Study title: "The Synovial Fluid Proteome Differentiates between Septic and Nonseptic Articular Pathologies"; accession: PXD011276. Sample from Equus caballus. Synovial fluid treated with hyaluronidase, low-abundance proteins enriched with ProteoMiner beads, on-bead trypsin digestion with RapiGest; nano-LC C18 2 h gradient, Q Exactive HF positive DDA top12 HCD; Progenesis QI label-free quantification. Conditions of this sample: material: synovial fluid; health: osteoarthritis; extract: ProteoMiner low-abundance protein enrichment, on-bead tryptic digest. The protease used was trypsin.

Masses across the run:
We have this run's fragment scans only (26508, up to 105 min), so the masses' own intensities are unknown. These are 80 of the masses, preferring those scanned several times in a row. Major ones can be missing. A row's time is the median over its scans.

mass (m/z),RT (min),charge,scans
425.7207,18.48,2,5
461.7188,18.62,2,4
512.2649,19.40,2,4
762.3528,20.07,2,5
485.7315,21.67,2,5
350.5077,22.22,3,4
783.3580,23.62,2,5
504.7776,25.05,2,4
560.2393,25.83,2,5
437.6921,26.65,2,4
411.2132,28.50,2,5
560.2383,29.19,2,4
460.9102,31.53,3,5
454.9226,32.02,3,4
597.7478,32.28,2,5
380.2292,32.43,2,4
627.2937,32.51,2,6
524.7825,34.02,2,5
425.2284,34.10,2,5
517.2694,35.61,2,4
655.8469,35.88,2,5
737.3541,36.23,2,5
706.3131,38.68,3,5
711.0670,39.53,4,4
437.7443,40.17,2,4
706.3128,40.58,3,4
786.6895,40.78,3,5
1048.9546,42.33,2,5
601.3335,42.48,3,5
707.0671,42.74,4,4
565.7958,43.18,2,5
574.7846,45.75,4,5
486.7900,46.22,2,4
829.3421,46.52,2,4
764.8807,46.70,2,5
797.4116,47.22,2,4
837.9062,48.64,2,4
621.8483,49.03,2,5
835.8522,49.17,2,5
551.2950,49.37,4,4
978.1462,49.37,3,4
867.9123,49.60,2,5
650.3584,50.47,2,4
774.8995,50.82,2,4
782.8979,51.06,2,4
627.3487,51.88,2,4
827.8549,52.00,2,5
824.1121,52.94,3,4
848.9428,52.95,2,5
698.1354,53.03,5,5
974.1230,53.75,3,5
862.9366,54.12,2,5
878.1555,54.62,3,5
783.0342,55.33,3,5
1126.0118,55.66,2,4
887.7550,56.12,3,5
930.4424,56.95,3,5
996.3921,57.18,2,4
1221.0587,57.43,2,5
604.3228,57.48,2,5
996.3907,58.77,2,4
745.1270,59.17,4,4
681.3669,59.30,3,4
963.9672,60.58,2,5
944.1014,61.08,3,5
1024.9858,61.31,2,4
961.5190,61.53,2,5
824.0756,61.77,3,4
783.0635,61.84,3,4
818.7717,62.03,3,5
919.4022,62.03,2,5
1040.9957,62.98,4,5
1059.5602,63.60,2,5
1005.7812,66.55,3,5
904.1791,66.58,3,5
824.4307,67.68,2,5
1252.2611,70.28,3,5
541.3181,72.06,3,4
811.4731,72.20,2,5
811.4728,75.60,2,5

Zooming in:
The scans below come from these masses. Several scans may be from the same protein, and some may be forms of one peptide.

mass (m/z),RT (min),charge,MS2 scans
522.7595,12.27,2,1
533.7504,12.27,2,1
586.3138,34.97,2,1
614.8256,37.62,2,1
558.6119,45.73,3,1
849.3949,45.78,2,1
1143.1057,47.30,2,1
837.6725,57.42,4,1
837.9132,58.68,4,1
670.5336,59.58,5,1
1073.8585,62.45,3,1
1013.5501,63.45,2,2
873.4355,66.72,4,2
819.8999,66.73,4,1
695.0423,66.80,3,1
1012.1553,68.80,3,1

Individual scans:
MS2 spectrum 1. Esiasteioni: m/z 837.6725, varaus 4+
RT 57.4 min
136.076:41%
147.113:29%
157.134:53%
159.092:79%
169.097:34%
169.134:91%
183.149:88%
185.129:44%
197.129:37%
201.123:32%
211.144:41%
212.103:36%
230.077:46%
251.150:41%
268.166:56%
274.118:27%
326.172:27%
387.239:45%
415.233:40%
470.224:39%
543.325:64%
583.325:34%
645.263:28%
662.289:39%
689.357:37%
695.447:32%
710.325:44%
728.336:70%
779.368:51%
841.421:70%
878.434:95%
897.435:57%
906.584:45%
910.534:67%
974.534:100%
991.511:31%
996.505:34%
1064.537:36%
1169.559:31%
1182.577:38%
Best candidate: HLDFNTLVDNISVDPVTGDLWVGC[Carbamidomethyl]HPNGKK (very likely, 90%)
Source protein: Paraoxonase (PON1, A0A9L0T0M3)
Assignments: 147.113 is y1 | 159.092 is immonium W | 251.150 is b2 | 470.224 is int(PVTGD) | 543.325 is y5 | 710.325 is b6-18 | 728.336 is b6 | 841.421 is b7 | 897.435 is y8 | 996.505 is y9 | 1169.559 is b10 | 1182.577 is y10

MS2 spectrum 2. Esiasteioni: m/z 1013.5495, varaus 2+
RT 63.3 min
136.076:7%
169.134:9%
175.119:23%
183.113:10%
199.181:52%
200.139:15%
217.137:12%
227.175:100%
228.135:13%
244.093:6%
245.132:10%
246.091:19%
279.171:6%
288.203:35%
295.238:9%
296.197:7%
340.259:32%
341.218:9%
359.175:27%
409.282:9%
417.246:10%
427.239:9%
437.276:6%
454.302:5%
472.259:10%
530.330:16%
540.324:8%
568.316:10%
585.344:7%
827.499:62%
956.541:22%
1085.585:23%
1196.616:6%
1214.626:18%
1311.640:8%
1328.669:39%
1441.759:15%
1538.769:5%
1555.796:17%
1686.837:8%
Best candidate: ILLMNLNEEEPTVLELR (near certain, 99%)
Source protein: Paraoxonase (PON1, A0A9L0T0M3)
Assignments: 175.119 is y1 | 199.181 is a2 | 200.139 is int(NL-28) | 217.137 is int(LM-28) | 227.175 is b2 | 228.135 is int(NL) | 244.093 is int(NE) | 245.132 is int(LM) | 246.091 is int(MN) | 288.203 is y2 | 340.259 is b3 | 359.175 is int(LMN) | 417.246 is y3 | 472.259 is int(LLMN) | 530.330 is y4 | 568.316 is b5-17 | 585.344 is b5 | 827.499 is y7 | 956.541 is y8 | 1085.585 is y9 | 1196.616 is y10-18 | 1214.626 is y10 | 1311.640 is y11-17 | 1328.669 is y11 | 1441.759 is y12 | 1538.769 is y13-17 | 1555.796 is y13 | 1686.837 is y14

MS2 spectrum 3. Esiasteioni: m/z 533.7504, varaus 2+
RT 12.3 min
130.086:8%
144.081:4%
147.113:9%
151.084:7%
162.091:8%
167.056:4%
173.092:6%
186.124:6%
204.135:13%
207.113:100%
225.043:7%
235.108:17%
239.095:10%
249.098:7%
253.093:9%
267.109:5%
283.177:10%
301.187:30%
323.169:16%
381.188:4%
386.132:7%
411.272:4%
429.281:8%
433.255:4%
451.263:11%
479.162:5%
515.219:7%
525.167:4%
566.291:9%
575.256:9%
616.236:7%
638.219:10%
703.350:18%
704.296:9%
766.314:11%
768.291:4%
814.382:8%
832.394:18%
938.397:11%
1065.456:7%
Best candidate: SFEHDKPGK, carrying a sodium ion in place of a proton (+21.982 Da) at an undetermined site (very likely, 90%)
Source protein: Paraoxonase (PON1, A0A9L0T0M3)
Assignments: 130.086 is y1-17 | 147.113 is y1 | 186.124 is y2-18 | 204.135 is y2 | 207.113 is a2 | 235.108 is b2 | 249.098 is int(EH-18) | 267.109 is int(EH) | 283.177 is y3-18 | 301.187 is y3 | 411.272 is y4-18 | 429.281 is y4 | 566.291 is y5 | 638.219 is b5 | 703.350 is y6 | 766.314 is b6 | 814.382 is y7-18 | 832.394 is y7

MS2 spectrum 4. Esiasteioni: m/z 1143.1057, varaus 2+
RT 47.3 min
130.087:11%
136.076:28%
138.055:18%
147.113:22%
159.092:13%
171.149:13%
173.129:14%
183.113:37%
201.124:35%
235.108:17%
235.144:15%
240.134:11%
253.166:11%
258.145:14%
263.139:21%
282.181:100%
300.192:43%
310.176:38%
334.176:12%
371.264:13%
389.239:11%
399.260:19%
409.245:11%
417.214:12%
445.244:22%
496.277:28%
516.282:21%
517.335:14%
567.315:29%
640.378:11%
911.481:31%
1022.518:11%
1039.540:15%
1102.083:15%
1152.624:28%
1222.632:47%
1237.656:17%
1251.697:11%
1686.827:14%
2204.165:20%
Best candidate: VTVVYAENGTVLQGSTVASVYK (near certain, 99%)
Source protein: Paraoxonase (PON1, A0A9L0T0M3)
Assignments: 130.087 is y1-17 | 136.076 is immonium Y | 147.113 is y1 | 173.129 is a2 | 183.113 is b2-18 | 201.124 is b2 | 235.108 is int(YA) | 235.144 is int(VY-28) | 240.134 is int(GTV-18) | 258.145 is int(GTV) | 263.139 is int(VY) | 282.181 is b3-18 | 300.192 is b3 | 310.176 is y2 | 334.176 is int(VYA) | 371.264 is a4 | 399.260 is b4 | 409.245 is y3 | 496.277 is y4 | 567.315 is y5 | 911.481 is y9 | 1022.518 is y10-17 | 1039.540 is y10 | 1152.624 is y11 | 1251.697 is y12

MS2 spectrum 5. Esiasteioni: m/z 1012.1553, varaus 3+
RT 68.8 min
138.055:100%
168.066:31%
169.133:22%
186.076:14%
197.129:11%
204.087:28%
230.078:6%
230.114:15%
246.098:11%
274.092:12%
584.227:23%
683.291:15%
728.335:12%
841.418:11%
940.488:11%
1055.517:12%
Against scan 1, the neutral mass is about 313.22 Da lighter. Recurring here: that scan's b6 and b7. Moved by the same mass: that scan's y5 to 230.114 (y2 here), y8 to 584.227 (y5 here), y9 to 683.291 (y6 here).
Best candidate: HLDFNTLVDNISVDPVTGDLWVGC[Carbamidomethyl]HPN (very likely, 90%)
Source protein: Paraoxonase (PON1, A0A9L0T0M3)
Assignments: 230.114 is y2 | 584.227 is y5 | 683.291 is y6 | 728.335 is b6 | 841.418 is b7 | 940.488 is b8 | 1055.517 is b9

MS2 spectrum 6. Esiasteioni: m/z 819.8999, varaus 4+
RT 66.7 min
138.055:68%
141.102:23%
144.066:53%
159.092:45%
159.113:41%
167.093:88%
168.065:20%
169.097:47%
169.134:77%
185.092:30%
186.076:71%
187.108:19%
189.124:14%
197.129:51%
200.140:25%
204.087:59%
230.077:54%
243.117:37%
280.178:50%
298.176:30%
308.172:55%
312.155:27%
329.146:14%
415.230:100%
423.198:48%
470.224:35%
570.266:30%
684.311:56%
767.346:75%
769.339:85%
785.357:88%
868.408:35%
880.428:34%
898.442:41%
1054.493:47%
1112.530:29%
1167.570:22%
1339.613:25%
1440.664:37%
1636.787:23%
Best candidate: [Carbamidomethyl]-HLDFNTLVDNISVDPVTGDLWVGC[Carbamidomethyl]HPNGK (toss-up, 60%); else H[Carbamidomethyl]LDFNTLVDNISVDPVTGDLWVGC[Carbamidomethyl]HPNGK (long shot, 15%)
Same sequence; the site is what is uncertain.
Source protein: Paraoxonase (PON1, A0A9L0T0M3), if the peptide is right
Assignments (best match): 159.092 is immonium W | 167.093 is a1 | 169.134 is int(PV-28) | 187.108 is y2-17 | 197.129 is int(PV) | 230.077 is int(DN) | 280.178 is a2 | 298.176 is int(PVT) | 308.172 is b2 | 312.155 is int(VDP) | 329.146 is int(VDN) | 415.230 is y4 | 423.198 is b3 | 470.224 is int(PVTGD) | 570.266 is b4 | 684.311 is b5 | 767.346 is b6-18 | 769.339 is y7 | 785.357 is b6 | 868.408 is y8 | 880.428 is b7-18 | 898.442 is b7 | 1054.493 is y9 | 1112.530 is b9 | 1167.570 is y10 | 1339.613 is y12 | 1440.664 is y13 | 1636.787 is y15

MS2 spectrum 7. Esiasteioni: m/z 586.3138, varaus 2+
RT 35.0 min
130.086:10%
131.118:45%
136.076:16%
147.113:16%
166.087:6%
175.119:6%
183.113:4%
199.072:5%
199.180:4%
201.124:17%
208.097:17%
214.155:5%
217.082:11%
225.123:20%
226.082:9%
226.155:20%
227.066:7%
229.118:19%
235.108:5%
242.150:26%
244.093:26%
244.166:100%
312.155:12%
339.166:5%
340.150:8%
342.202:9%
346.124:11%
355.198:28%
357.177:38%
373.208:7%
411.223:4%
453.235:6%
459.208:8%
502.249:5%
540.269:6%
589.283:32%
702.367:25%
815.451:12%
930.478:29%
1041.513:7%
Best candidate: IQDILSEEPK (near certain, 99%)
Source protein: Paraoxonase (PON1, A0A9L0T0M3)
Assignments: 130.086 is y1-17 | 147.113 is y1 | 183.113 is int(LS-18) | 199.072 is int(SE-18) | 201.124 is int(LS) | 214.155 is a2 | 217.082 is int(SE) | 225.123 is b2-17 | 226.155 is y2-18 | 229.118 is int(DI) | 242.150 is b2 | 244.093 is int(QD) | 244.166 is y2 | 339.166 is b3-18 | 340.150 is b3-17 | 342.202 is int(DIL) | 346.124 is int(SEE) | 355.198 is y3-18 | 357.177 is b3 | 373.208 is y3 | 453.235 is b4-17 | 459.208 is int(LSEE) | 502.249 is y4 | 589.283 is y5 | 702.367 is y6 | 815.451 is y7 | 930.478 is y8 | 1041.513 is y9-17

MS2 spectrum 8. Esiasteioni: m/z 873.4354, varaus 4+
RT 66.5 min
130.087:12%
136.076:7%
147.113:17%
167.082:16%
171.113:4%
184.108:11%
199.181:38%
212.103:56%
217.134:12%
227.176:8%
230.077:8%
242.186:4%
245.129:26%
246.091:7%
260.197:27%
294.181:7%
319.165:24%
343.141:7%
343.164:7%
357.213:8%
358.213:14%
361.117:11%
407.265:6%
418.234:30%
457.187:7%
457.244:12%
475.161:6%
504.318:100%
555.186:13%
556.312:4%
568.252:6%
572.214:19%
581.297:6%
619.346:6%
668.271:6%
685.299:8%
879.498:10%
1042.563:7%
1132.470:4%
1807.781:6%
Best candidate: LLPNMNDIVAVGPEHFYATNDHYFLDPFLK (very likely, 90%)
Source protein: Paraoxonase (PON1, A0A9L0T0M3)
Assignments: 130.087 is y1-17 | 136.076 is immonium Y | 147.113 is y1 | 171.113 is int(VA) | 184.108 is int(PN-28) | 199.181 is a2 | 212.103 is int(PN) | 217.134 is int(PF-28) | 227.176 is b2 | 230.077 is int(ND) | 242.186 is y2-18 | 245.129 is int(PF) | 246.091 is int(NM) | 260.197 is y2 | 343.141 is int(PNM) | 343.164 is int(NDI) | 358.213 is int(PFL) | 361.117 is int(MND) | 407.265 is y3 | 457.187 is int(PNMN) | 475.161 is int(NMND) | 504.318 is y4 | 572.214 is int(PNMND) | 619.346 is y5 | 685.299 is int(PNMNDI) | 879.498 is y7 | 1042.563 is y8

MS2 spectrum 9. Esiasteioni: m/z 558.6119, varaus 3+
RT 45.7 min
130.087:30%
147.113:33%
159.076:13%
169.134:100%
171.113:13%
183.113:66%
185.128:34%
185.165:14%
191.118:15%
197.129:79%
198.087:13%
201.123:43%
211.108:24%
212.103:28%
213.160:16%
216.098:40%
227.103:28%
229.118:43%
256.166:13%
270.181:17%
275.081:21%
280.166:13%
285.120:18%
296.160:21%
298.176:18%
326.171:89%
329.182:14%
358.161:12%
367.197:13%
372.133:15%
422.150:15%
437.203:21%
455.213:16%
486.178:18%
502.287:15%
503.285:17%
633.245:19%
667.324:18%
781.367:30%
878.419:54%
Best candidate: EVEPVELPNC[Carbamidomethyl]NFVK (near certain, 99%)
Source protein: Paraoxonase (PON1, A0A9L0T0M3)
Assignments: 130.087 is y1-17 | 147.113 is y1 | 197.129 is y3^2 | 201.123 is a2 | 211.108 is b2-18 | 229.118 is b2 | 326.171 is int(VEP) | 358.161 is b3 | 372.133 is int(PNC[Carbamidomethyl]) | 422.150 is int(C[Carbamidomethyl]NF) | 437.203 is b4-18 | 455.213 is b4 | 486.178 is int(PNC[Carbamidomethyl]N) | 633.245 is int(PNC[Carbamidomethyl]NF) | 667.324 is y5 | 781.367 is y6 | 878.419 is y7

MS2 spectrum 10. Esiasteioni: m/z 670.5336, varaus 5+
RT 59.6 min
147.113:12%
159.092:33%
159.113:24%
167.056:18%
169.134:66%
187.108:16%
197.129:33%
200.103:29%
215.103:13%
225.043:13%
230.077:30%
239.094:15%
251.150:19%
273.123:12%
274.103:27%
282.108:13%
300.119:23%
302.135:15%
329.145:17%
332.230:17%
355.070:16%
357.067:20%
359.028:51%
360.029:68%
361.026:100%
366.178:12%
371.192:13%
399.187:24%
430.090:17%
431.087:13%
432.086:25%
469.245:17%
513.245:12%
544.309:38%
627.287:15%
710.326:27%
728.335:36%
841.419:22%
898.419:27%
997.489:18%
Against scan 1, the neutral mass is about 0.97 Da heavier. Shared peaks include scan 1's b2, b6, b7 and y1. Shifted by that mass: that scan's y5 to 544.309, y8 to 898.419, y9 to 997.489.
Best candidate: HLDFNTLVDNISVDPVTGDLWVGC[Carbamidomethyl]HPN[Deamidated]GKK (very likely, 90%)
Source protein: Paraoxonase (PON1, A0A9L0T0M3)
Assignments: 147.113 is y1 | 159.092 is immonium W | 251.150 is b2 | 274.103 is int(TGD) | 302.135 is int(SVD) | 329.145 is int(VDN) | 332.230 is y3 | 366.178 is b3 | 399.187 is int(SVDP) | 513.245 is b4 | 544.309 is y5 | 627.287 is b5 | 710.326 is b6-18 | 728.335 is b6 | 841.419 is b7 | 898.419 is y8 | 997.489 is y9

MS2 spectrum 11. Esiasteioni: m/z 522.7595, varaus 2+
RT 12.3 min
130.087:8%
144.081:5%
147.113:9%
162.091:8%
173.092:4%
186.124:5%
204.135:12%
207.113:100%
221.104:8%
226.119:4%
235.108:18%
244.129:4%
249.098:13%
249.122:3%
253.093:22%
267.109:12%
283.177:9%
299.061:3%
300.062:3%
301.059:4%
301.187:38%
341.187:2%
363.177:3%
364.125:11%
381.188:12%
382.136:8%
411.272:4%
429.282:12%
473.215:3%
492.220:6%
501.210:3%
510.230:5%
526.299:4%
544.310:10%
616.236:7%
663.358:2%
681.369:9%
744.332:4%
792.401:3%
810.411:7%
Against scan 3, this peptide measures about 21.98 Da lighter. Recurring here: that scan's b2, y1, y2, y3 and y4. Moved by the same mass: scan 3's b5 to 616.236, b6 to 744.332, y5 to 544.310, y6 to 681.369, y7 to 810.411.
Best candidate: SFEHDKPGK (near certain, 99%)
Source protein: Paraoxonase (PON1, A0A9L0T0M3)
Assignments: 130.087 is y1-17 | 147.113 is y1 | 186.124 is y2-18 | 204.135 is y2 | 207.113 is a2 | 235.108 is b2 | 244.129 is int(DK) | 249.098 is int(EH-18) | 253.093 is int(HD) | 267.109 is int(EH) | 283.177 is y3-18 | 301.187 is y3 | 341.187 is y6^2 | 364.125 is int(EHD-18) | 381.188 is int(HDK) | 382.136 is int(EHD) | 411.272 is y4-18 | 429.282 is y4 | 473.215 is a4 | 501.210 is b4 | 510.230 is int(EHDK) | 526.299 is y5-18 | 544.310 is y5 | 616.236 is b5 | 663.358 is y6-18 | 681.369 is y6 | 744.332 is b6 | 792.401 is y7-18 | 810.411 is y7

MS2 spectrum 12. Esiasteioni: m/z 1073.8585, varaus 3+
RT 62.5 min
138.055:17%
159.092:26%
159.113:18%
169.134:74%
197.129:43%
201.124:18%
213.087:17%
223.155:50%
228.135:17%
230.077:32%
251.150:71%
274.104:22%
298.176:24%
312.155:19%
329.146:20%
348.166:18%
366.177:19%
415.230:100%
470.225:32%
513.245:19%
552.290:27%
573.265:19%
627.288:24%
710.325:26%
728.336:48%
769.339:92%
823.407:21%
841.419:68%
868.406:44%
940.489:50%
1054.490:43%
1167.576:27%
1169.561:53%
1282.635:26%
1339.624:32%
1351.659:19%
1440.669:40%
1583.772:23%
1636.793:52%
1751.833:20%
Compared with scan 1, the neutral mass is about 128.11 Da lighter. Shared peaks include scan 1's b2, b6, b7 and b10. Shifted by that mass: that scan's y8 to 769.339 (y7 here), y9 to 868.406 (y8 here), y10 to 1054.490 (y9 here).
Best candidate: HLDFNTLVDNISVDPVTGDLWVGC[Carbamidomethyl]HPNGK (near certain, 99%)
Source protein: Paraoxonase (PON1, A0A9L0T0M3)
Assignments: 159.092 is immonium W | 169.134 is int(PV-28) | 197.129 is int(PV) | 201.124 is int(IS) | 213.087 is int(DP) | 223.155 is a2 | 228.135 is int(NI) | 230.077 is int(DN) | 251.150 is b2 | 274.104 is int(TGD) | 298.176 is int(PVT) | 312.155 is int(VDP) | 329.146 is int(VDN) | 348.166 is b3-18 | 366.177 is b3 | 415.230 is y4 | 470.225 is int(PVTGD) | 513.245 is b4 | 552.290 is y5 | 627.288 is b5 | 710.325 is b6-18 | 728.336 is b6 | 769.339 is y7 | 823.407 is b7-18 | 841.419 is b7 | 868.406 is y8 | 940.489 is b8 | 1054.490 is y9 | 1167.576 is y10 | 1169.561 is b10 | 1282.635 is b11 | 1339.624 is y12 | 1351.659 is b12-18 | 1440.669 is y13 | 1583.772 is b14 | 1636.793 is y15 | 1751.833 is y16

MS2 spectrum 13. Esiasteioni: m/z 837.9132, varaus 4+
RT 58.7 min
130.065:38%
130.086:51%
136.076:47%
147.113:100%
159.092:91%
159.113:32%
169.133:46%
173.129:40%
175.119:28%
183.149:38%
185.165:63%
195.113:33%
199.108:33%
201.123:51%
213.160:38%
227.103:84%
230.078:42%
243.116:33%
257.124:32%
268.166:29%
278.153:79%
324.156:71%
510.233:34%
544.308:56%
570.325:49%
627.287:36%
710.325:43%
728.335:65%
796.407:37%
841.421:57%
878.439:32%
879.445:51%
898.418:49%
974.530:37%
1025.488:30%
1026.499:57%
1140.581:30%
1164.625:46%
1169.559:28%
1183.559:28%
Same neutral mass as scan 10, at another charge. Shared peaks include scan 10's b5, b6, b7, y1, y5 and y8.
Best candidate: HLDFNTLVDNISVDPVTGDLWVGC[Carbamidomethyl]HPN[Deamidated]GKK (likely, 80%)
Source protein: Paraoxonase (PON1, A0A9L0T0M3), if the peptide is right
Assignments: 130.086 is y1-17 | 147.113 is y1 | 159.092 is immonium W | 257.124 is b4^2 | 544.308 is y5 | 627.287 is b5 | 710.325 is b6-18 | 728.335 is b6 | 841.421 is b7 | 898.418 is y8 | 1025.488 is b28^3 | 1169.559 is b10 | 1183.559 is y10

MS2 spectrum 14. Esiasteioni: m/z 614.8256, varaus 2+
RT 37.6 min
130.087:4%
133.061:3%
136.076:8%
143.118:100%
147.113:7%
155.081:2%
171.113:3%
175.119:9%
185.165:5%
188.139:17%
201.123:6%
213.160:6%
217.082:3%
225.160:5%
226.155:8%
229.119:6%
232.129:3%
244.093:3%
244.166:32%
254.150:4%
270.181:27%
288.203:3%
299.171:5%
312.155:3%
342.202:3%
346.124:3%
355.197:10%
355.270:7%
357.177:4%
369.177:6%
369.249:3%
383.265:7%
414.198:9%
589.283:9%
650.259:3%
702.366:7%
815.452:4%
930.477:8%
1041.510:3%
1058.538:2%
Compared with scan 7, the neutral mass is about 57.02 Da heavier. The peaks in common include that scan's y1, y2, y5, y6, y7 and y8. Shifted by that mass: that scan's b2 to 299.171, b3 to 414.198.
Best candidate: [Carbamidomethyl]-IQDILSEEPK (very likely, 90%)
Source protein: Paraoxonase (PON1, A0A9L0T0M3)
Assignments: 130.087 is y1-17 | 143.118 is a1 | 147.113 is y1 | 171.113 is b1 | 201.123 is int(LS) | 217.082 is int(SE) | 226.155 is y2-18 | 229.119 is int(DI) | 244.093 is int(QD) | 244.166 is y2 | 299.171 is b2 | 342.202 is int(DIL) | 346.124 is int(SEE) | 355.197 is y3-18 | 357.177 is int(QDI) | 414.198 is b3 | 589.283 is y5 | 702.366 is y6 | 815.452 is y7 | 930.477 is y8 | 1041.510 is y9-17 | 1058.538 is y9

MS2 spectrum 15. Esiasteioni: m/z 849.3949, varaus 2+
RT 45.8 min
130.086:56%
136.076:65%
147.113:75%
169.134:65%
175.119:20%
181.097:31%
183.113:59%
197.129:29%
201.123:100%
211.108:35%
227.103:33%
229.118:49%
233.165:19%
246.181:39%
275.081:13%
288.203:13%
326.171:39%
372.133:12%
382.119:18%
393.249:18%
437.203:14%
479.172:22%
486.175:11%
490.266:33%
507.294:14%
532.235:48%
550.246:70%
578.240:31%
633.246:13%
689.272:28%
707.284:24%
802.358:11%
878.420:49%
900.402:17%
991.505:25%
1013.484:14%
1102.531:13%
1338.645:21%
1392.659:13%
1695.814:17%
Against scan 9, this peptide measures about 23.96 Da heavier. Recurring here: scan 9's b2, y1 and y7. Shifted by that mass: scan 9's b3 to 382.119, b4 to 479.172.
Best candidate: EVEPVELPNC[Carbamidomethyl]NFVK, carrying an aluminium ion in place of three protons (+23.958 Da) at an undetermined site (very likely, 90%)
Source protein: Paraoxonase (PON1, A0A9L0T0M3)
Assignments: 130.086 is y1-17 | 147.113 is y1 | 169.134 is int(PV-28) | 197.129 is int(PV) | 201.123 is a2 | 211.108 is b2-18 | 229.118 is b2 | 246.181 is y2 | 275.081 is int(NC[Carbamidomethyl]) | 326.171 is int(PVE) | 372.133 is int(PNC[Carbamidomethyl]) | 382.119 is b3 | 393.249 is y3 | 479.172 is b4 | 486.175 is int(PNC[Carbamidomethyl]N) | 490.266 is y4-17 | 507.294 is y4 | 550.246 is a5 | 578.240 is b5 | 633.246 is int(PNC[Carbamidomethyl]NF) | 689.272 is b6-18 | 707.284 is b6 | 802.358 is b7-18 | 878.420 is y7 | 991.505 is y8 | 1102.531 is y9-18

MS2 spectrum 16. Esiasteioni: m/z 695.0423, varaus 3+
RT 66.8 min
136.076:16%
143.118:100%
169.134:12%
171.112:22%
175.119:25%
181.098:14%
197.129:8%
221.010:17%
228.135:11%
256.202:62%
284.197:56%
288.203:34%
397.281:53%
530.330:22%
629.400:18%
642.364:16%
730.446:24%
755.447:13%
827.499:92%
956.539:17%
Compared with scan 2, the neutral mass is about 57.02 Da heavier. The peaks in common include scan 2's y1, y2, y4, y7 and y8. Shifted by that mass: scan 2's b2 to 284.197, b3 to 397.281, b5 to 642.364.
Best candidate: [Carbamidomethyl]-ILLMNLNEEEPTVLELR (very likely, 90%)
Source protein: Paraoxonase (PON1, A0A9L0T0M3)
Assignments: 143.118 is a1 | 171.112 is b1 | 175.119 is y1 | 228.135 is int(NL) | 256.202 is a2 | 284.197 is b2 | 288.203 is y2 | 397.281 is b3 | 530.330 is y4 | 629.400 is y5 | 642.364 is b5 | 730.446 is y6 | 755.447 is b6 | 827.499 is y7 | 956.539 is y8

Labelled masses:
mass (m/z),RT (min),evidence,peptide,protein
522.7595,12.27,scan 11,SFEHDKPGK,PON1
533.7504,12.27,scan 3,SFEHDKPGK with a sodium ion in place of a proton (+21.982 Da); the site is not settled,PON1
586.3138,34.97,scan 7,IQDILSEEPK,PON1
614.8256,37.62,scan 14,[Carbamidomethyl]-IQDILSEEPK,PON1
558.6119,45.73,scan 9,EVEPVELPNC[Carbamidomethyl]NFVK,PON1
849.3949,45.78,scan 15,"EVEPVELPNC[Carbamidomethyl]NFVK plus an aluminium ion in place of three protons (+23.958 Da), site not determined",PON1
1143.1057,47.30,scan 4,VTVVYAENGTVLQGSTVASVYK,PON1
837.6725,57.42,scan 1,HLDFNTLVDNISVDPVTGDLWVGC[Carbamidomethyl]HPNGKK,PON1
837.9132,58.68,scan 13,HLDFNTLVDNISVDPVTGDLWVGC[Carbamidomethyl]HPN[Deamidated]GKK (uncertain),"PON1, if the peptide is right"
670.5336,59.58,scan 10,HLDFNTLVDNISVDPVTGDLWVGC[Carbamidomethyl]HPN[Deamidated]GKK,PON1
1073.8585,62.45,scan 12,HLDFNTLVDNISVDPVTGDLWVGC[Carbamidomethyl]HPNGK,PON1
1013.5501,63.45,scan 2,ILLMNLNEEEPTVLELR,PON1
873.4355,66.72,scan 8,LLPNMNDIVAVGPEHFYATNDHYFLDPFLK,PON1
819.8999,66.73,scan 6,[Carbamidomethyl]-HLDFNTLVDNISVDPVTGDLWVGC[Carbamidomethyl]HPNGK (uncertain),"PON1, if the peptide is right"
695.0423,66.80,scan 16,[Carbamidomethyl]-ILLMNLNEEEPTVLELR,PON1
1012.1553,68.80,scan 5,HLDFNTLVDNISVDPVTGDLWVGC[Carbamidomethyl]HPN,PON1

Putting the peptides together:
- Scans 1, 2, 3, 4, 5, 7, 8, 9, 10, 11, 12, 14, 15 and 16: 9 peptides of Paraoxonase (PON1, A0A9L0T0M3). These scans cover residues 33-46, 76-101, 163-192, 261-290 and 307-338 of its 355 residues. Scans 6 and 13 may belong here too.